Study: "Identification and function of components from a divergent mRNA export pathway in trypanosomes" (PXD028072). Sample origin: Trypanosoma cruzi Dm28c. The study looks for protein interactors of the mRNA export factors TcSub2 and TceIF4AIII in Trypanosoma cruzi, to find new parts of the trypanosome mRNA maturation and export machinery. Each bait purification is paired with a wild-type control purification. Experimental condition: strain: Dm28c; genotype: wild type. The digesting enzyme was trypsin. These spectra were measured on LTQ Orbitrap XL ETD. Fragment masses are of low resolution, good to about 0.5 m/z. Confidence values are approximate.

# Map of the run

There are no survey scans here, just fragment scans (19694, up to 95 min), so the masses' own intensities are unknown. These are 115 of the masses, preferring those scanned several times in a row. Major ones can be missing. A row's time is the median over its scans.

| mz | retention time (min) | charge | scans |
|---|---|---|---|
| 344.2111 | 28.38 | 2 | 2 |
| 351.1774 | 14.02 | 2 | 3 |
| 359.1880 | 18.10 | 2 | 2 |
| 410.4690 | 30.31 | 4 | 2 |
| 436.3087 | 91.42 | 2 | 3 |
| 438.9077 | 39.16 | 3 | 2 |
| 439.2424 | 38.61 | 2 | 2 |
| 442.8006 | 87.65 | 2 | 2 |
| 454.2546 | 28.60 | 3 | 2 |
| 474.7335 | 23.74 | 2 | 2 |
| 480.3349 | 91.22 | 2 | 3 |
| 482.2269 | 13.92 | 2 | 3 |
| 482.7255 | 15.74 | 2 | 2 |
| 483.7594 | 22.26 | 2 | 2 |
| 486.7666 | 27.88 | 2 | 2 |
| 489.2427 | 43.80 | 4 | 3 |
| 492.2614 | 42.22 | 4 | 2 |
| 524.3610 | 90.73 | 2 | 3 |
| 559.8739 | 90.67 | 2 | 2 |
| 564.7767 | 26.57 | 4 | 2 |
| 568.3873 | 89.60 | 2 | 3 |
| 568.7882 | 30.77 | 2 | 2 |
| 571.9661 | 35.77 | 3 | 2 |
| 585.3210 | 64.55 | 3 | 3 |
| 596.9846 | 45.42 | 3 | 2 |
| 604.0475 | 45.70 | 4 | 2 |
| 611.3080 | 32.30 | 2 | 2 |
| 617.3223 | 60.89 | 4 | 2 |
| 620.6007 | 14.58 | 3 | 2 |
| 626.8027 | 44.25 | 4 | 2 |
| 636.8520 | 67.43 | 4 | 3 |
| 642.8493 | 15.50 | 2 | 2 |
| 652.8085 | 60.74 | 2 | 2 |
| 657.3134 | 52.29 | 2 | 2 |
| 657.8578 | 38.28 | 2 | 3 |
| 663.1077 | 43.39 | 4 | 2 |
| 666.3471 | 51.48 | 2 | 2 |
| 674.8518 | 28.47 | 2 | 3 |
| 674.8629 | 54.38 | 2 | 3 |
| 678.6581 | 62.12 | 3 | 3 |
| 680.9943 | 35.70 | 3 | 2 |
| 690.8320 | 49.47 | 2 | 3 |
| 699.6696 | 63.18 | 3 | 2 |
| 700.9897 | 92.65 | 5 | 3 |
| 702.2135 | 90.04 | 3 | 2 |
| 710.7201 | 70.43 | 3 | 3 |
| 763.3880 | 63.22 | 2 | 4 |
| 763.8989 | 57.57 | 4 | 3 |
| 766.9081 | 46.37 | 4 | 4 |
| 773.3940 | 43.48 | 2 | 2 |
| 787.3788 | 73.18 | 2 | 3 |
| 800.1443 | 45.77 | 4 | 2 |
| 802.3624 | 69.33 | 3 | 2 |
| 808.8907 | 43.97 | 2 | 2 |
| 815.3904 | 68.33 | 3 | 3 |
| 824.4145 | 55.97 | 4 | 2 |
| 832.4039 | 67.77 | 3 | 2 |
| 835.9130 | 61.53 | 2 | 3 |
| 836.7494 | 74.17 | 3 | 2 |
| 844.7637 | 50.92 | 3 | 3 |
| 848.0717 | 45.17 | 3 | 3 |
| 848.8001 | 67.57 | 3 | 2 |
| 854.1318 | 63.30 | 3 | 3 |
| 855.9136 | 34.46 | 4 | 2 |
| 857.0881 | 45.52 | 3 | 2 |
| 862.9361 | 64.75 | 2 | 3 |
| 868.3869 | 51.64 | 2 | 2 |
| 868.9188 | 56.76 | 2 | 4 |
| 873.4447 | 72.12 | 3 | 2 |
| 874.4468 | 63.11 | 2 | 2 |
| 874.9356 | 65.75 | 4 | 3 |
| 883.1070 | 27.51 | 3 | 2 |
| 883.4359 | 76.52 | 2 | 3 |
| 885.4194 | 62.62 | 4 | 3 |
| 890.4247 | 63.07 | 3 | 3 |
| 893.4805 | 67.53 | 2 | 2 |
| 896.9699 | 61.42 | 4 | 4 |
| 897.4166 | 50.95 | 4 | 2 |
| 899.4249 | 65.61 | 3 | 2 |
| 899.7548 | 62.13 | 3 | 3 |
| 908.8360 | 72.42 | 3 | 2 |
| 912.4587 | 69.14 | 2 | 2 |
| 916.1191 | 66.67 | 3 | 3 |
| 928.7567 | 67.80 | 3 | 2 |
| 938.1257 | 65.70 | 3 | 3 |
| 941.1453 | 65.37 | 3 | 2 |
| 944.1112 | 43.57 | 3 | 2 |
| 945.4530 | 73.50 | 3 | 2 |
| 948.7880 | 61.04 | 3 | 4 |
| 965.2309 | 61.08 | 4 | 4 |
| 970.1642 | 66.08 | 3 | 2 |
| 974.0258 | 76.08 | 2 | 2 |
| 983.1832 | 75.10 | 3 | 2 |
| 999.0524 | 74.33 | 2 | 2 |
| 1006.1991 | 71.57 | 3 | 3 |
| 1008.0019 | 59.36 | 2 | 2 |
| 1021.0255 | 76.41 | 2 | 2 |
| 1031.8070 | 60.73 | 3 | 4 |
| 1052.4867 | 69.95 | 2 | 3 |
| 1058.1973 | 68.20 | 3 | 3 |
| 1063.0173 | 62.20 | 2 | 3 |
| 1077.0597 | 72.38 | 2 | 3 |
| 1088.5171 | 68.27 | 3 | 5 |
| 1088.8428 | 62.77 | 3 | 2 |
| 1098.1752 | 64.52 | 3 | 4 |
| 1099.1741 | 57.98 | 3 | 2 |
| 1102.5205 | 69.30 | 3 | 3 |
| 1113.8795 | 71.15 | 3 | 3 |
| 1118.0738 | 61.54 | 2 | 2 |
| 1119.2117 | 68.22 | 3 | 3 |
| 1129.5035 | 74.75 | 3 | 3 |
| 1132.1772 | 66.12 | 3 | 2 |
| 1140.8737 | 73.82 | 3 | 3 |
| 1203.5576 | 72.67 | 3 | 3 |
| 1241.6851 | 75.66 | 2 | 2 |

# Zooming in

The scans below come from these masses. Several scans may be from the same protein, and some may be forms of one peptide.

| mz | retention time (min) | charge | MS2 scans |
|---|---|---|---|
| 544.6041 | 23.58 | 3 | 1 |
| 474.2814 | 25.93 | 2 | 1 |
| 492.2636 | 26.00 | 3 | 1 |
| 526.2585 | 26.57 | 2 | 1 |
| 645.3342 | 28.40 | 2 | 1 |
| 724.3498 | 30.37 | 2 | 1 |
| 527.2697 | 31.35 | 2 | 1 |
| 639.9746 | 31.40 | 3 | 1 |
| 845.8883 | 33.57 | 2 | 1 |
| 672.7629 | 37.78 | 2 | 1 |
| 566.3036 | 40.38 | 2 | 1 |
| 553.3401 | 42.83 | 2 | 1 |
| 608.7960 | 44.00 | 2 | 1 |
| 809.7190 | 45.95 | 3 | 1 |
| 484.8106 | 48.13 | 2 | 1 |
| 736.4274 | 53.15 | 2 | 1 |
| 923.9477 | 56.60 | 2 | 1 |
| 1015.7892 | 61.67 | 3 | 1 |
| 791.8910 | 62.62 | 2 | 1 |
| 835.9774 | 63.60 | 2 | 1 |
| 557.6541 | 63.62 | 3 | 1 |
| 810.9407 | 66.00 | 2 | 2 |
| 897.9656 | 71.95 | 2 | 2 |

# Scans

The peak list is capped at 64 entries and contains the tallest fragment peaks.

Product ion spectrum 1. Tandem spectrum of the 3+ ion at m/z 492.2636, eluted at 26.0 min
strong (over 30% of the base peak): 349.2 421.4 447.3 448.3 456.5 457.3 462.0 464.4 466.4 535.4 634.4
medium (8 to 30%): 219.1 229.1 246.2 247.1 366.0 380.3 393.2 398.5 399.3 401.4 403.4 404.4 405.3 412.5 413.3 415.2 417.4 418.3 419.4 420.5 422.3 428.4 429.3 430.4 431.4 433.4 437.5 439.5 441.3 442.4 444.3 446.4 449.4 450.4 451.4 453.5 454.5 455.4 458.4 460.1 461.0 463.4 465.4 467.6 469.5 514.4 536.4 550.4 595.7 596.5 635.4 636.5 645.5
Sequences that fit:
1. GKVHQYQVSVSSR - firm
From: Retrotransposon hot spot (RHS) protein (TCDM_02054, V5BNA2)
Fragment assignments: 349.2 y3 +SSR, 448.3 y4 +V, 535.4 y5 +S, 634.4 y6 +V, 463.4 y8++ +YQ, 645.5 y11++ +VHQ, 550.4 b5, 421.4 b7++ +YQ, 514.4 b9++ +VS, 449.4 y4 isotope, 536.4 y5 isotope, 635.4 y6 isotope

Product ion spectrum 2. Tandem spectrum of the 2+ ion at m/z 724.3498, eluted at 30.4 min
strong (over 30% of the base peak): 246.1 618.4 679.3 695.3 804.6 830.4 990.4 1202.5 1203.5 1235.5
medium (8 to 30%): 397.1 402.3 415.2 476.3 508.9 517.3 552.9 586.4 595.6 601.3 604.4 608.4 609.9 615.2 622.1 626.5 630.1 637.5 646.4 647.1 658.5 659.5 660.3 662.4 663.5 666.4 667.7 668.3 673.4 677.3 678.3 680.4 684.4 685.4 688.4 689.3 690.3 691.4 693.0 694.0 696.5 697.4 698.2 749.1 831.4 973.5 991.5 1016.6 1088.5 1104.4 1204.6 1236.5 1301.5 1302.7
Sequences that fit:
1. IVMNC[Carbamidomethyl]PEKDDVK - firm
From: Retrotransposon hot spot (RHS) protein (TCDM_02054, V5BNA2)
Fragment assignments: 246.1 y2 +VK, 476.3 y4 +DD, 604.4 y5 +K, 830.4 y7 +PE, 990.4 y8 +C[Carbamidomethyl], 1104.4 y9 +N, 552.9 y9++, 1235.5 y10 +M, 618.4 y10++, 1202.5 b10, 1301.5 b11 +V, 601.3 b5-NH3, 698.2 b6-NH3, 831.4 y7 isotope, 991.5 y8 isotope, 1203.5 b10 isotope, 1236.5 y10 isotope, 1302.7 b11 isotope

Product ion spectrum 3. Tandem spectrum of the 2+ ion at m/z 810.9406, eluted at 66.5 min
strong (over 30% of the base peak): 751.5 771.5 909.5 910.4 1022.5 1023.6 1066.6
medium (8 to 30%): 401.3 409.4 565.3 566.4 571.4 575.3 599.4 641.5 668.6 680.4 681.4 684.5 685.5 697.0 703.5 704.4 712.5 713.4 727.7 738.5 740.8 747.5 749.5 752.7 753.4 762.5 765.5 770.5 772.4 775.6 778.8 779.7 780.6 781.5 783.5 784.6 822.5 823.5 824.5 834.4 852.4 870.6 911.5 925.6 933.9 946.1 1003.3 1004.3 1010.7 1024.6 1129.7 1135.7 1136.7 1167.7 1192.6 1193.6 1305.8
Sequences that fit:
1. APFLGLISAADGVYAR - firm
From: Uncharacterized protein (ECC02_005714, A0A7J6Y4X3)
Fragment assignments: 409.4 y3 +YAR, 565.3 y5 +GV, 680.4 y6 +D, 751.5 y7 +A, 822.5 y8 +A, 909.5 y9 +S, 1022.5 y10 +I, 1135.7 y11 +L, 1192.6 y12 +G, 1305.8 y13 +L, 775.6 y15++ +PF, 599.4 b6, 712.5 b7 +I, 870.6 b9 +SA, 852.4 b9-H2O, 401.3 a4, 571.4 a6, 684.5 a7, 771.5 a8, 566.4 y5 isotope, 713.4 b7 isotope, 752.7 y7 isotope, 823.5 y8 isotope, 910.4 y9 isotope, 1023.6 y10 isotope, 1136.7 y11 isotope, 1193.6 y12 isotope

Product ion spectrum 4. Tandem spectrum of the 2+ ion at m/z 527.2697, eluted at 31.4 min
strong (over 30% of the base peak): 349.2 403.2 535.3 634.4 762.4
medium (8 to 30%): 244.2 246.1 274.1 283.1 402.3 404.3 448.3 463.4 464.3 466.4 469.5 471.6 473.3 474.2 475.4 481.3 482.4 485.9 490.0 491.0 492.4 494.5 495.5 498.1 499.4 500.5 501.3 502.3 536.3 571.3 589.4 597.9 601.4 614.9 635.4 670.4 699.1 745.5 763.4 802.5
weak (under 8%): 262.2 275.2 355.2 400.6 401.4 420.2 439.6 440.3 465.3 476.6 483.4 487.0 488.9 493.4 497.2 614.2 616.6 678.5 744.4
Against scan 1, the neutral mass is about 421.24 Da lighter. The peaks in common include that scan's y3, y4, y5, y6 and y8++.
Sequences that fit:
1. QYQVSVSSR - firm
From: Retrotransposon hot spot (RHS) protein (TCDM_02054, V5BNA2)
Fragment assignments: 262.2 y2 +SR, 349.2 y3 +S, 448.3 y4 +V, 535.3 y5 +S, 634.4 y6 +V, 762.4 y7 +Q, 463.4 y8++ +Y, 420.2 b3 +QYQ, 244.2 y2-H2O, 744.4 y7-H2O, 274.1 b2-H2O, 402.3 b3-H2O, 403.2 b3-NH3, 501.3 b4-H2O, 404.3 b3-NH3 isotope, 536.3 y5 isotope, 635.4 y6 isotope, 763.4 y7 isotope

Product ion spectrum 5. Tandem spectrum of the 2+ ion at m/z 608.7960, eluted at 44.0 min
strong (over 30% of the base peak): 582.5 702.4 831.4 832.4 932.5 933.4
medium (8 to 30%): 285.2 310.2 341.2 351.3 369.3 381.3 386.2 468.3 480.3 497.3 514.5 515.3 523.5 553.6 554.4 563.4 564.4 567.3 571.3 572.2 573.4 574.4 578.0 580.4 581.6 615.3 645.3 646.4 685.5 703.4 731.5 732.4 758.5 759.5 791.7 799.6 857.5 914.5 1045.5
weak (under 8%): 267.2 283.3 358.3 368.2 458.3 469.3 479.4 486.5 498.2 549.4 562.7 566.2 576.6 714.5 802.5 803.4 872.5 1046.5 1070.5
Sequences that fit:
1. GNLTESFSAYK - firm
From: Retrotransposon hot spot (RHS) protein (TCDM_02054, V5BNA2)
Fragment assignments: 310.2 y2 +YK, 381.3 y3 +A, 468.3 y4 +S, 615.3 y5 +F, 702.4 y6 +S, 831.4 y7 +E, 932.5 y8 +T, 1045.5 y9 +L, 523.5 y9++, 580.4 y10++ +N, 285.2 b3 +GNL, 386.2 b4 +T, 1070.5 b10, 267.2 b3-H2O, 368.2 b4-H2O, 369.3 b4-NH3, 497.3 b5-H2O, 732.4 b7-NH3, 358.3 a4, 469.3 y4 isotope, 703.4 y6 isotope, 832.4 y7 isotope, 933.4 y8 isotope, 1046.5 y9 isotope

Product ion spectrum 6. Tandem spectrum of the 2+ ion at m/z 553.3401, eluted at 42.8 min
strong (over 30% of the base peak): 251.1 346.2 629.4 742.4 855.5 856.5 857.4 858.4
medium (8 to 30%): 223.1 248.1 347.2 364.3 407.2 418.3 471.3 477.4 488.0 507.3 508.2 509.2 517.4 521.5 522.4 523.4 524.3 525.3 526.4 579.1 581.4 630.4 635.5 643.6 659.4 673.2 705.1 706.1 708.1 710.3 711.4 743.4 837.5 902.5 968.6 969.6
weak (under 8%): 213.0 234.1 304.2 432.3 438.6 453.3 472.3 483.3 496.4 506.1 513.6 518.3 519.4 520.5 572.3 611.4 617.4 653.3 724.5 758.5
Sequences that fit:
1. HLLIGTPGIGK - firm
From: Retrotransposon hot spot (RHS) protein (TCDM_02054, V5BNA2)
Fragment assignments: 471.3 y5, 572.3 y6 +T, 629.4 y7 +G, 742.4 y8 +I, 855.5 y9 +L, 968.6 y10 +L, 251.1 b2 +HL, 364.3 b3 +L, 477.4 b4 +I, 635.5 b6 +GT, 902.5 b9 +PGI, 453.3 y5-H2O, 611.4 y7-H2O, 724.5 y8-H2O, 837.5 y9-H2O, 234.1 b2-NH3, 346.2 b3-H2O, 617.4 b6-H2O, 223.1 a2, 472.3 y5 isotope, 630.4 y7 isotope, 743.4 y8 isotope, 856.5 y9 isotope, 969.6 y10 isotope

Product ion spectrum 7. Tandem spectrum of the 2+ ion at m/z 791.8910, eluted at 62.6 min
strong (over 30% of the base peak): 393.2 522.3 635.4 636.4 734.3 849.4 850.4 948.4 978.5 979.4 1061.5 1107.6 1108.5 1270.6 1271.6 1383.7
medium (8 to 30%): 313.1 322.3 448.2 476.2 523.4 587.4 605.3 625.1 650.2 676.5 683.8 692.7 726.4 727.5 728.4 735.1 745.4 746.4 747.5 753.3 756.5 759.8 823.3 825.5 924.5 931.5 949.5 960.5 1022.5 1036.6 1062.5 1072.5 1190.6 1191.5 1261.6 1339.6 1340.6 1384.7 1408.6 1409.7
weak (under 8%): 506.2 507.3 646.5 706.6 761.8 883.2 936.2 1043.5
Sequences that fit:
1. AQLYEEDVLEAFR - firm
From: Uncharacterized protein (ECC02_005714, A0A7J6Y4X3)
Fragment assignments: 322.3 y2 +FR, 393.2 y3 +A, 522.3 y4 +E, 635.4 y5 +L, 849.4 y7 +DV, 978.5 y8 +E, 1107.6 y9 +E, 1270.6 y10 +Y, 1383.7 y11 +L, 756.5 y12++ +Q, 313.1 b3 +AQL, 476.2 b4 +Y, 605.3 b5 +E, 948.4 b8 +EDV, 1061.5 b9 +L, 1190.6 b10 +E, 1261.6 b11 +A, 1408.6 b12 +F, 960.5 y8-H2O, 747.5 y12-H2O++, 587.4 b5-H2O, 1043.5 b9-H2O, 448.2 a4, 734.3 y6 or b6, 523.4 y4 isotope, 636.4 y5 isotope, 850.4 y7 isotope, 949.5 b8 isotope, 979.4 y8 isotope, 1062.5 b9 isotope, 1108.5 y9 isotope, 1191.5 b10 isotope, 1271.6 y10 isotope, 1384.7 y11 isotope

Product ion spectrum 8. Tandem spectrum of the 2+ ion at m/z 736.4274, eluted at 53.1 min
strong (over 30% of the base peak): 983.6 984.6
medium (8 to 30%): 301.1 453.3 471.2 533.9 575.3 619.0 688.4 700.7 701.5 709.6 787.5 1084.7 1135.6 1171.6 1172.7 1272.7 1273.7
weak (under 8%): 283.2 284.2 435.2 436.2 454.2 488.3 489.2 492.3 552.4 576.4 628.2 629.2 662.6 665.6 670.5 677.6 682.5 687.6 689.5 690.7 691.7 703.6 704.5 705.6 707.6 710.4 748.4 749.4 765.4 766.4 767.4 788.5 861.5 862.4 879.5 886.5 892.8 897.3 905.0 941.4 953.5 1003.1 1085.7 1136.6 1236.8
Sequences that fit:
1. AQTSTPVVISTVLR - firm
From: Retrotransposon hot spot (RHS) protein (TCDM_02054, V5BNA2)
Fragment assignments: 488.3 y4, 575.3 y5 +S, 688.4 y6 +I, 787.5 y7 +V, 886.5 y8 +V, 983.6 y9 +P, 492.3 y9++, 1084.7 y10 +T, 1171.6 y11 +S, 1272.7 y12 +T, 301.1 b3 +AQT, 489.2 b5 +ST, 533.9 y10-H2O++, 283.2 b3-H2O, 766.4 b8-H2O, 879.5 b9-H2O, 471.2 b5-H2O or y4-NH3, 576.4 y5 isotope, 689.5 y6 isotope, 788.5 y7 isotope, 1172.7 y11 isotope, 1273.7 y12 isotope

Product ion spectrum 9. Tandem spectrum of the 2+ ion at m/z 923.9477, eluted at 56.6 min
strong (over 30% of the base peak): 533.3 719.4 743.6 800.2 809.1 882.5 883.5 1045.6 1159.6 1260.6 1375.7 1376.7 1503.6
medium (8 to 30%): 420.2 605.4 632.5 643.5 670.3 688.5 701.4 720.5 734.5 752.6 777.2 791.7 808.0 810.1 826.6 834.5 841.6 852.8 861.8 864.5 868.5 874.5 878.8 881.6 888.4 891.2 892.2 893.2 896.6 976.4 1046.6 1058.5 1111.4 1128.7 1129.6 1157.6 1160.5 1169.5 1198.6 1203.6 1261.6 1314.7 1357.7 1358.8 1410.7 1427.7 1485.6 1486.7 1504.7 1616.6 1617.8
Sequences that fit:
1. MVLQDTNYYSVLGTDK - firm
From: Retrotransposon hot spot (RHS) protein (TCDM_02054, V5BNA2)
Fragment assignments: 420.2 y4, 533.3 y5 +L, 632.5 y6 +V, 719.4 y7 +S, 882.5 y8 +Y, 1045.6 y9 +Y, 1159.6 y10 +N, 1260.6 y11 +T, 1375.7 y12 +D, 1503.6 y13 +Q, 752.6 y13++, 809.1 y14++ +L, 1128.7 b9, 1314.7 b11 +SV, 1427.7 b12 +L, 701.4 y7-H2O, 864.5 y8-H2O, 1357.7 y12-H2O, 1486.7 y13-NH3, 670.3 b6-H2O, 1198.6 b10-NH3, 1410.7 b12-NH3, 688.5 b6 or y12++, 720.5 y7 isotope, 883.5 y8 isotope, 1046.6 y9 isotope, 1129.6 b9 isotope, 1160.5 y10 isotope, 1261.6 y11 isotope, 1376.7 y12 isotope, 1504.7 y13 isotope

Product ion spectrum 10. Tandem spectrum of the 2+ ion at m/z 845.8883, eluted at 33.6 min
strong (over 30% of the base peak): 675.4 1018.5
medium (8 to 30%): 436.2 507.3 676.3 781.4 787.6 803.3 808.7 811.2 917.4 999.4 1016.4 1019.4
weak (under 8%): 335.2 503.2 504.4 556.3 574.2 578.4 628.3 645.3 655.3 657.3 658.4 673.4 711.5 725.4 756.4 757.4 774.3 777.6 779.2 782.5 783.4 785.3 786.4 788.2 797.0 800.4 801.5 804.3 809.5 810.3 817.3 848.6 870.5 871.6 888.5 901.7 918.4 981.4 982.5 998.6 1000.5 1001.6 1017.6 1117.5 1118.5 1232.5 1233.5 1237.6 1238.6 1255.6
Sequences that fit:
1. LESEDVTNQPAATC[Carbamidomethyl]R - firm
From: Retrotransposon hot spot (RHS) protein (TCDM_02054, V5BNA2)
Fragment assignments: 335.2 y2 +C[Carbamidomethyl]R, 436.2 y3 +T, 507.3 y4 +A, 578.4 y5 +A, 675.4 y6 +P, 803.3 y7 +Q, 917.4 y8 +N, 1018.5 y9 +T, 1117.5 y10 +V, 1232.5 y11 +D, 574.2 b5, 673.4 b6 +V, 774.3 b7 +T, 888.5 b8 +N, 1016.4 b9 +Q, 1255.6 b12 +PAA, 657.3 y6-H2O, 785.3 y7-H2O, 786.4 y7-NH3, 556.3 b5-H2O, 655.3 b6-H2O, 756.4 b7-H2O, 999.4 b9-NH3, 1237.6 b12-H2O, 1238.6 b12-NH3, 645.3 a6, 676.3 y6 isotope, 804.3 y7 isotope, 918.4 y8 isotope, 1017.6 b9 isotope, 1019.4 y9 isotope, 1118.5 y10 isotope

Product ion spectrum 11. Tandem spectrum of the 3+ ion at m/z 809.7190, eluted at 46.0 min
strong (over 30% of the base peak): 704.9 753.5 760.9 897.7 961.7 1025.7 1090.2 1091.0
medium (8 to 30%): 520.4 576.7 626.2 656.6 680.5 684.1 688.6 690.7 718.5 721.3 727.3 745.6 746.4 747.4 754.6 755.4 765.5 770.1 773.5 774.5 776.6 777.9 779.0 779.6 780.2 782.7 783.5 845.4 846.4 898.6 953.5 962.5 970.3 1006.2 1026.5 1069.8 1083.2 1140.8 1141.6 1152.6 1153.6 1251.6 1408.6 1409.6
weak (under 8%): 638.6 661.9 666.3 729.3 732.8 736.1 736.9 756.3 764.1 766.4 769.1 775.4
Sequences that fit:
1. DFPREEAPPIVEEQRQQETE - firm
From: Retrotransposon hot spot (RHS) protein (TCDM_02054, V5BNA2)
Fragment assignments: 638.6 y10++, 1083.2 y18++, 774.5 b6, 845.4 b7 +A, 520.4 b9++ +PP, 1152.6 b10 +I, 576.7 b10++, 1251.6 b11 +V, 626.2 b11++, 755.4 b13++ +EE, 897.7 b15++ +QR, 961.7 b16++ +Q, 1025.7 b17++ +Q, 1090.2 b18++ +E, 727.3 b18+++, 1140.8 b19++ +T, 760.9 b19+++, 746.4 a6 or b13-H2O++, 775.4 b6 isotope, 846.4 b7 isotope, 1153.6 b10 isotope

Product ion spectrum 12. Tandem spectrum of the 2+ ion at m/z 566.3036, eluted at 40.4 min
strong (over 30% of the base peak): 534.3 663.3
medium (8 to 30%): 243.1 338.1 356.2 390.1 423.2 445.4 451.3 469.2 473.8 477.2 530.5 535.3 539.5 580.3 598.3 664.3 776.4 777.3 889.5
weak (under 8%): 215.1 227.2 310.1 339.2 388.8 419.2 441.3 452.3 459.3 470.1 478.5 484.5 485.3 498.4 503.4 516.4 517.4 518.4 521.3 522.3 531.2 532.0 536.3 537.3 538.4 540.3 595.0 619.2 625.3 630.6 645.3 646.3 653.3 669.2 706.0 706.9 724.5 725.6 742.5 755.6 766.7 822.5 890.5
Sequences that fit:
1. EILLEGSTNR - firm
From: Retrotransposon hot spot (RHS) protein (TCDM_02054, V5BNA2)
Fragment assignments: 390.1 y3 +TNR, 477.2 y4 +S, 534.3 y5 +G, 663.3 y6 +E, 776.4 y7 +L, 889.5 y8 +L, 445.4 y8++, 243.1 b2 +EI, 356.2 b3 +L, 469.2 b4 +L, 598.3 b5 +E, 742.5 b7 +GS, 459.3 y4-H2O, 645.3 y6-H2O, 338.1 b3-H2O, 451.3 b4-H2O, 580.3 b5-H2O, 724.5 b7-H2O, 215.1 a2, 441.3 a4, 535.3 y5 isotope, 664.3 y6 isotope, 777.3 y7 isotope, 890.5 y8 isotope

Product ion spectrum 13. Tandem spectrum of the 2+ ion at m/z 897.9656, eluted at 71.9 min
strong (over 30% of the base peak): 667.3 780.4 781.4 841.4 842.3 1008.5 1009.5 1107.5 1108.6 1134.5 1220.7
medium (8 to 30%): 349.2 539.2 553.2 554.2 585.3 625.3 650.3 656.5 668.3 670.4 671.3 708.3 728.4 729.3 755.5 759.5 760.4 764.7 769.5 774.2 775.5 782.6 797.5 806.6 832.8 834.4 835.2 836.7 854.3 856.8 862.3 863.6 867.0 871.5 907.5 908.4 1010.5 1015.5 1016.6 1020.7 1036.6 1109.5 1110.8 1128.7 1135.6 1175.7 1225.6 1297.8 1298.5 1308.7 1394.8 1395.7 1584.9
Sequences that fit:
1. LSEASSIVDILNGFSSR - firm
From: Retrotransposon hot spot (RHS) protein (TCDM_02054, V5BNA2)
Fragment assignments: 349.2 y3 +SSR, 553.2 y5 +GF, 667.3 y6 +N, 780.4 y7 +L, 1008.5 y9 +DI, 1107.5 y10 +V, 1220.7 y11 +I, 1394.8 y13 +SS, 841.4 y16++ +SEA, 1015.5 b10, 1128.7 b11 +L, 650.3 y6-NH3, 670.4 b7-H2O, 769.5 b8-H2O, 1225.6 b12-NH3, 554.2 y5 isotope, 668.3 y6 isotope, 781.4 y7 isotope, 1009.5 y9 isotope, 1016.6 b10 isotope, 1108.6 y10 isotope, 1395.7 y13 isotope

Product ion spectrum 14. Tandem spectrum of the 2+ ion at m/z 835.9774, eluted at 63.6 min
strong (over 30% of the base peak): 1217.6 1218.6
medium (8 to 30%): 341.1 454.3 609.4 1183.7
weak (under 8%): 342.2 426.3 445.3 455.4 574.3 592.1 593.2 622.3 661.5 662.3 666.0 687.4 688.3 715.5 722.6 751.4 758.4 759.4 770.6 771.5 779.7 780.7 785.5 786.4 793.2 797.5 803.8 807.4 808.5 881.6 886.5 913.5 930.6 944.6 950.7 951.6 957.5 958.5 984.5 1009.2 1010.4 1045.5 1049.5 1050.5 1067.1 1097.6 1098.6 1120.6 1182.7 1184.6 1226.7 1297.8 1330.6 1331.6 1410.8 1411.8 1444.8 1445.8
Sequences that fit:
1. IINLPAYQALEAINK - firm
From: Retrotransposon hot spot (RHS) protein (TCDM_02054, V5BNA2)
Fragment assignments: 445.3 y4, 574.3 y5 +E, 687.4 y6 +L, 758.4 y7 +A, 886.5 y8 +Q, 1049.5 y9 +Y, 1120.6 y10 +A, 1217.6 y11 +P, 609.4 y11++, 1330.6 y12 +L, 666.0 y12++, 1444.8 y13 +N, 341.1 b3 +IIN, 454.3 b4 +L, 622.3 b6 +PA, 785.5 b7 +Y, 913.5 b8 +Q, 984.5 b9 +A, 1097.6 b10 +L, 1226.7 b11 +E, 1297.8 b12 +A, 1410.8 b13 +I, 426.3 a4, 455.4 b4 isotope, 786.4 b7 isotope, 1050.5 y9 isotope, 1218.6 y11 isotope, 1331.6 y12 isotope, 1445.8 y13 isotope

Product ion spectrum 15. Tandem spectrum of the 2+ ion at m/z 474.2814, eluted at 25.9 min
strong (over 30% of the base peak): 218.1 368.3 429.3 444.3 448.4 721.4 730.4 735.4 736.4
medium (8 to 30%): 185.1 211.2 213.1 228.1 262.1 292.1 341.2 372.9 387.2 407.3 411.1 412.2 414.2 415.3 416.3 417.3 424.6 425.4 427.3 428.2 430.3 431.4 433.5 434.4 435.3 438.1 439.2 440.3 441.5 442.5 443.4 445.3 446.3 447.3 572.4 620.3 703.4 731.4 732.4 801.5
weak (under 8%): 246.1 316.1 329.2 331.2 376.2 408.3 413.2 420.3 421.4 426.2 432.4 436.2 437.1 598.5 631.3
Sequences that fit:
1. VLYKPEAK - good
From: Retrotransposon hot spot (RHS) protein (TCDM_02054, V5BNA2)
Fragment assignments: 218.1 y2 +AK, 444.3 y4 +PE, 572.4 y5 +K, 735.4 y6 +Y, 368.3 y6++, 213.1 b2 +VL, 376.2 b3 +Y, 730.4 b6 +KPE, 801.5 b7 +A, 329.2 y3-H2O, 185.1 a2, 445.3 y4 isotope, 731.4 b6 isotope, 736.4 y6 isotope

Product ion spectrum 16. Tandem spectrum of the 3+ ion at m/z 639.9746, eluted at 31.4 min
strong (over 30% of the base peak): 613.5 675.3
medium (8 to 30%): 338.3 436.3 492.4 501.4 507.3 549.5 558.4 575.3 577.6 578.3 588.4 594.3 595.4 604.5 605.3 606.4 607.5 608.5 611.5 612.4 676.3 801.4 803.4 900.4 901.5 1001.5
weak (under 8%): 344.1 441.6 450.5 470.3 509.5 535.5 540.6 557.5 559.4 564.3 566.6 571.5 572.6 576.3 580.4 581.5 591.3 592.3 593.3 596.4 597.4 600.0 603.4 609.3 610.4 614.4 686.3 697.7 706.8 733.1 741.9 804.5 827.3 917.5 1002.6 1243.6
Relative to scan 10, the neutral mass is about 227.14 Da heavier. Recurring here: scan 10's y3, y4, y5, y6, y7 and y8. Shifted by that mass: scan 10's b5 to 801.4 (b7 here), b6 to 900.4 (b8 here), b7 to 1001.5 (b9 here), b9 to 1243.6 (b11 here).
Sequences that fit:
1. ARLESEDVTNQPAATC[Carbamidomethyl]R - firm
From: Retrotransposon hot spot (RHS) protein (TCDM_02054, V5BNA2)
Fragment assignments: 436.3 y3 +TC[Carbamidomethyl]R, 507.3 y4 +A, 578.3 y5 +A, 675.3 y6 +P, 338.3 y6++, 803.4 y7 +Q, 917.5 y8 +N, 470.3 b4, 686.3 b6 +SE, 801.4 b7 +D, 900.4 b8 +V, 1001.5 b9 +T, 558.4 b10++ +N, 1243.6 b11 +Q, 741.9 b14++ +PAA, 492.4 b9-H2O++, 549.5 b10-H2O++, 613.5 b11-H2O++, 676.3 y6 isotope, 804.5 y7 isotope, 901.5 b8 isotope, 1002.6 b9 isotope

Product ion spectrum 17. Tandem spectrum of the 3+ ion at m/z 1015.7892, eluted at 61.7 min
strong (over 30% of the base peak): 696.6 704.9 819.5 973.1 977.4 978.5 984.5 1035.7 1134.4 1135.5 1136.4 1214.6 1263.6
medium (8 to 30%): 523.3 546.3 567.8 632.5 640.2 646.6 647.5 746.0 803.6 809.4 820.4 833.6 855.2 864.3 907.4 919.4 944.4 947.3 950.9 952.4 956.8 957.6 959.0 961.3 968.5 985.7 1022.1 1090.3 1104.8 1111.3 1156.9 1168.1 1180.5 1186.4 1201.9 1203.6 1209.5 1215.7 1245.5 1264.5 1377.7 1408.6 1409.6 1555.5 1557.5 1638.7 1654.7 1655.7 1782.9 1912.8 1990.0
Sequences that fit:
1. AAVDEDYNVTMQAFVQEPNDYVQDQR - good
From: Retrotransposon hot spot (RHS) protein (TCDM_02054, V5BNA2)
Fragment assignments: 546.3 y4, 1134.4 y9, 567.8 y9++, 1263.6 y10 +E, 632.5 y10++, 696.6 y11++ +Q, 746.0 y12++ +V, 819.5 y13++ +F, 855.2 y14++ +A, 919.4 y15++ +Q, 984.5 y16++ +M, 977.4 b9, 1209.5 b11 +TM, 1408.6 b13 +QA, 704.9 b13++, 1555.5 b14 +F, 1654.7 b15 +V, 1782.9 b16 +Q, 956.8 b17++ +E, 1245.5 y10-H2O, 1135.5 y9 isotope, 1264.5 y10 isotope, 1409.6 b13 isotope, 1655.7 b15 isotope

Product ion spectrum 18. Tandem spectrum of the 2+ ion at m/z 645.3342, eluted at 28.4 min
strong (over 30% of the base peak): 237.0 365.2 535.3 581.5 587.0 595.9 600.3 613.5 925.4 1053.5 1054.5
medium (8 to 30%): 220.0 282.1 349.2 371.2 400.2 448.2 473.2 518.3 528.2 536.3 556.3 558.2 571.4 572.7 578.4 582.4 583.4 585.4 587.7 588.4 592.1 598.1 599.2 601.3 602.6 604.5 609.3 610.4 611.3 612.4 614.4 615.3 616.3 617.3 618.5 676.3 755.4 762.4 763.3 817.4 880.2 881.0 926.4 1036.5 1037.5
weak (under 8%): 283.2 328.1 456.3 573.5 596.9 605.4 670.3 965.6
Against scan 1, the neutral mass is about 185.12 Da lighter. The peaks in common include scan 1's y3, y4 and y5. Moved by the same mass: scan 1's b5 to 365.2 (b3 here).
Sequences that fit:
1. VHQYQVSVSSR - firm
From: Retrotransposon hot spot (RHS) protein (TCDM_02054, V5BNA2)
Fragment assignments: 349.2 y3 +SSR, 448.2 y4 +V, 535.3 y5 +S, 762.4 y7 +QV, 925.4 y8 +Y, 1053.5 y9 +Q, 595.9 y10++ +H, 237.0 b2 +VH, 365.2 b3 +Q, 528.2 b4 +Y, 755.4 b6 +QV, 617.3 y6-NH3, 1036.5 y9-NH3, 536.3 y5 isotope, 763.3 y7 isotope, 926.4 y8 isotope, 1037.5 y9-NH3 isotope, 1054.5 y9 isotope

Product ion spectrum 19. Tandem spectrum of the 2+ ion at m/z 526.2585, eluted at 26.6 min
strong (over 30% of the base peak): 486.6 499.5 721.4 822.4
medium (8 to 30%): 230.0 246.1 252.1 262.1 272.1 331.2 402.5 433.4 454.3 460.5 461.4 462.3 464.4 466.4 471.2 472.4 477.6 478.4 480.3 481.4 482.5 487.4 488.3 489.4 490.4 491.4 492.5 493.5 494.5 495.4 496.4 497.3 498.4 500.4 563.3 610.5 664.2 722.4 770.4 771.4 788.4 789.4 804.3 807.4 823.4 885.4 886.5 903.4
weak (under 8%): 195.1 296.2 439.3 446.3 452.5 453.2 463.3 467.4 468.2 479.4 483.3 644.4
Sequences that fit:
1. TQTGTGMEVK - good
From: Retrotransposon hot spot (RHS) protein (TCDM_02054, V5BNA2)
Fragment assignments: 246.1 y2 +VK, 563.3 y5 +GME, 664.2 y6 +T, 721.4 y7 +G, 822.4 y8 +T, 230.0 b2 +TQ, 331.2 b3 +T, 471.2 b5-H2O, 788.4 b8-H2O, 722.4 y7 isotope, 789.4 b8-H2O isotope, 823.4 y8 isotope

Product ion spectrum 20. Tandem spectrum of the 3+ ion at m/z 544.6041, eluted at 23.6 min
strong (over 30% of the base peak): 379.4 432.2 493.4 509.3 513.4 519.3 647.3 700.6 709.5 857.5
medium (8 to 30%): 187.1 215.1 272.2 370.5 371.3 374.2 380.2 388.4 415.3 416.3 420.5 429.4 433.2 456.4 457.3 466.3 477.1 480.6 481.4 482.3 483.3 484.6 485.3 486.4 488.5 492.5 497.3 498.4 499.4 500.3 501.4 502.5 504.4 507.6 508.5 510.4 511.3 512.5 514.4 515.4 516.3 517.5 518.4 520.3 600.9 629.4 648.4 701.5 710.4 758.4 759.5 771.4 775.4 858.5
Sequences that fit:
1. TLEKNDGVQQSGAER - firm
From: Retrotransposon hot spot (RHS) protein (TCDM_02054, V5BNA2)
Fragment assignments: 432.2 y4, 519.3 y5 +S, 647.3 y6 +Q, 775.4 y7 +Q, 388.4 y7++, 466.3 y9++ +GV, 709.5 y13++, 215.1 b2 +TL, 758.4 b7, 857.5 b8 +V, 493.4 b9++ +Q, 600.9 b11++ +QS, 379.4 b7++ or y7-H2O++, 629.4 b12++ or y6-H2O, 433.2 y4 isotope, 520.3 y5 isotope, 648.4 y6 isotope, 759.5 b7 isotope, 858.5 b8 isotope

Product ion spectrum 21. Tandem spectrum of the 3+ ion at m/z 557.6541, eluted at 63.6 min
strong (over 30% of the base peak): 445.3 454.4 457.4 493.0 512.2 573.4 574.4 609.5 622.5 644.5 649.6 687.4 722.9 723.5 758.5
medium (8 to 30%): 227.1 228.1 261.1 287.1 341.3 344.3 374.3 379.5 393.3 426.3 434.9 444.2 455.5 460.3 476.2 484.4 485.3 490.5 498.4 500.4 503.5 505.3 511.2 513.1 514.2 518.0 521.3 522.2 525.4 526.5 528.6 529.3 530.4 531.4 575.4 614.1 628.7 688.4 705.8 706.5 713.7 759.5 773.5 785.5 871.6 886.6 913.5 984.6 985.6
The same neutral mass as scan 14, at another charge and at about the same time. Recurring here: that scan's b8, b9, y4, y5, y6, y7, y8 and y11++.
Sequences that fit:
1. IINLPAYQALEAINK - firm
From: Retrotransposon hot spot (RHS) protein (TCDM_02054, V5BNA2)
Fragment assignments: 261.1 y2 +NK, 374.3 y3 +I, 445.3 y4 +A, 574.4 y5 +E, 687.4 y6 +L, 344.3 y6++, 758.5 y7 +A, 886.6 y8 +Q, 525.4 y9++ +Y, 609.5 y11++ +PA, 722.9 y13++ +NL, 227.1 b2 +II, 341.3 b3 +N, 454.4 b4 +L, 622.5 b6 +PA, 785.5 b7 +Y, 393.3 b7++, 913.5 b8 +Q, 457.4 b8++, 984.6 b9 +A, 493.0 b9++, 614.1 b11++ +LE, 649.6 b12++ +A, 426.3 a4, 455.5 b4 isotope, 575.4 y5 isotope, 688.4 y6 isotope, 759.5 y7 isotope, 985.6 b9 isotope

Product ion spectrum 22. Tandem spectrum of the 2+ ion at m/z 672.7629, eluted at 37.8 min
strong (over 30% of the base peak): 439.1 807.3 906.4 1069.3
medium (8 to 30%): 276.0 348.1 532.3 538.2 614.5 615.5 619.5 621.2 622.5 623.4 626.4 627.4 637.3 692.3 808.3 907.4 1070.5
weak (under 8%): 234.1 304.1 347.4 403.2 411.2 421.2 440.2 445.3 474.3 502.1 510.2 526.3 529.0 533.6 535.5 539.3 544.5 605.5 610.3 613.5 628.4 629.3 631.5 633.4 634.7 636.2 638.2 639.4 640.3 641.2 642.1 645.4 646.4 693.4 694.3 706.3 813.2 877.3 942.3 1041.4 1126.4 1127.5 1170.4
Sequences that fit:
1. DC[Carbamidomethyl]YVDC[Carbamidomethyl]EVER - firm
From: Retrotransposon hot spot (RHS) protein (TCDM_02054, V5BNA2)
Fragment assignments: 304.1 y2 +ER, 403.2 y3 +V, 532.3 y4 +E, 692.3 y5 +C[Carbamidomethyl], 807.3 y6 +D, 906.4 y7 +V, 1069.3 y8 +Y, 276.0 b2 +DC[Carbamidomethyl], 439.1 b3 +Y, 538.2 b4 +V, 813.2 b6 +DC[Carbamidomethyl], 942.3 b7 +E, 1041.4 b8 +V, 1170.4 b9 +E, 421.2 b3-H2O, 411.2 a3, 510.2 a4, 440.2 b3 isotope, 539.3 b4 isotope, 693.4 y5 isotope, 808.3 y6 isotope, 907.4 y7 isotope, 1070.5 y8 isotope

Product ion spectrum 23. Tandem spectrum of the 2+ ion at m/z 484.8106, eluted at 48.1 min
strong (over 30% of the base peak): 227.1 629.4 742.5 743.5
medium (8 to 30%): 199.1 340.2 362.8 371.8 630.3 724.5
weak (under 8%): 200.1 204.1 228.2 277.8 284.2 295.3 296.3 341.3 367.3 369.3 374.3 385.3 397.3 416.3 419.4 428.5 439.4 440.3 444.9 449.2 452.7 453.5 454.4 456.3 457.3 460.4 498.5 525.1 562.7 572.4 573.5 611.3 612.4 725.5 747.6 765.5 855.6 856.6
Compared with scan 6, the neutral mass is about 137.06 Da lighter. Recurring here: that scan's y6, y7, y8 and y9. Shifted by that mass: that scan's b3 to 227.1 (b2 here), b4 to 340.2 (b3 here), b6 to 498.5 (b5 here).
Sequences that fit:
1. LLIGTPGIGK - good
2. ILIGTPGIGK - speculative
I/L variants: identical fragment masses.
From: Retrotransposon hot spot (RHS) protein (TCDM_02054, V5BNA2)
Fragment assignments for the first candidate: 572.4 y6, 629.4 y7 +G, 742.5 y8 +I, 371.8 y8++, 855.6 y9 +L, 428.5 y9++, 227.1 b2 +LL, 340.2 b3 +I, 397.3 b4 +G, 498.5 b5 +T, 277.8 y6-H2O++, 611.3 y7-H2O, 724.5 y8-H2O, 362.8 y8-H2O++, 199.1 a2, 573.5 y6 isotope, 630.3 y7 isotope, 743.5 y8 isotope, 856.6 y9 isotope

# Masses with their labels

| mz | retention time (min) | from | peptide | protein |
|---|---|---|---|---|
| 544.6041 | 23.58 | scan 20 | TLEKNDGVQQSGAER | Retrotransposon hot spot (RHS) protein (V5BNA2) |
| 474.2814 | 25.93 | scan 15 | VLYKPEAK | Retrotransposon hot spot (RHS) protein (V5BNA2) |
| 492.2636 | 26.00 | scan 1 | GKVHQYQVSVSSR | Retrotransposon hot spot (RHS) protein (V5BNA2) |
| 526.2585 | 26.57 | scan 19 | TQTGTGMEVK | Retrotransposon hot spot (RHS) protein (V5BNA2) |
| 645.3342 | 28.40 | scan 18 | VHQYQVSVSSR | Retrotransposon hot spot (RHS) protein (V5BNA2) |
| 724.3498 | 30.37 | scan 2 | IVMNC[Carbamidomethyl]PEKDDVK | Retrotransposon hot spot (RHS) protein (V5BNA2) |
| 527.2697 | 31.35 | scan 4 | QYQVSVSSR | Retrotransposon hot spot (RHS) protein (V5BNA2) |
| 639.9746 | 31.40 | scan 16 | ARLESEDVTNQPAATC[Carbamidomethyl]R | Retrotransposon hot spot (RHS) protein (V5BNA2) |
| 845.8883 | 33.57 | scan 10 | LESEDVTNQPAATC[Carbamidomethyl]R | Retrotransposon hot spot (RHS) protein (V5BNA2) |
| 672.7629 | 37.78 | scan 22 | DC[Carbamidomethyl]YVDC[Carbamidomethyl]EVER | Retrotransposon hot spot (RHS) protein (V5BNA2) |
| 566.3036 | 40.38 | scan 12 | EILLEGSTNR | Retrotransposon hot spot (RHS) protein (V5BNA2) |
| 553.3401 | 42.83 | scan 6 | HLLIGTPGIGK | Retrotransposon hot spot (RHS) protein (V5BNA2) |
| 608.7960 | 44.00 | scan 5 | GNLTESFSAYK | Retrotransposon hot spot (RHS) protein (V5BNA2) |
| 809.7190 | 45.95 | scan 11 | DFPREEAPPIVEEQRQQETE | Retrotransposon hot spot (RHS) protein (V5BNA2) |
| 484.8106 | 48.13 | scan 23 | LLIGTPGIGK | Retrotransposon hot spot (RHS) protein (V5BNA2) |
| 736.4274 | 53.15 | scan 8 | AQTSTPVVISTVLR | Retrotransposon hot spot (RHS) protein (V5BNA2) |
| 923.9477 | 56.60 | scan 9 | MVLQDTNYYSVLGTDK | Retrotransposon hot spot (RHS) protein (V5BNA2) |
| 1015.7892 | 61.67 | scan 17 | AAVDEDYNVTMQAFVQEPNDYVQDQR | Retrotransposon hot spot (RHS) protein (V5BNA2) |
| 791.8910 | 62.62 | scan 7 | AQLYEEDVLEAFR | Uncharacterized protein (A0A7J6Y4X3) |
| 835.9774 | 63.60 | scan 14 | IINLPAYQALEAINK | Retrotransposon hot spot (RHS) protein (V5BNA2) |
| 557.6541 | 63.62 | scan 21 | IINLPAYQALEAINK | Retrotransposon hot spot (RHS) protein (V5BNA2) |
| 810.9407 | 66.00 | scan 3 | APFLGLISAADGVYAR | Uncharacterized protein (A0A7J6Y4X3) |
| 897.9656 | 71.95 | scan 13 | LSEASSIVDILNGFSSR | Retrotransposon hot spot (RHS) protein (V5BNA2) |

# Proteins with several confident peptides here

- Scans 1, 2, 4, 5, 6, 8, 9, 10, 11, 12, 13, 14, 15, 16, 17, 18, 19, 20, 21, 22 and 23: 20 peptides of Retrotransposon hot spot (RHS) protein (TCDM_02054, V5BNA2). These scans cover residues 81-97, 114-123, 140-165, 170-184, 220-233, 256-265, 281-295, 320-329, 336-346, 355-365, 409-425, 476-487, 542-557, 692-699 and 798-830 of its 830 residues.
- Scans 3 and 7: 2 peptides of Uncharacterized protein (ECC02_005714, A0A7J6Y4X3). These scans cover residues 88-103 and 204-216 of its 356 residues.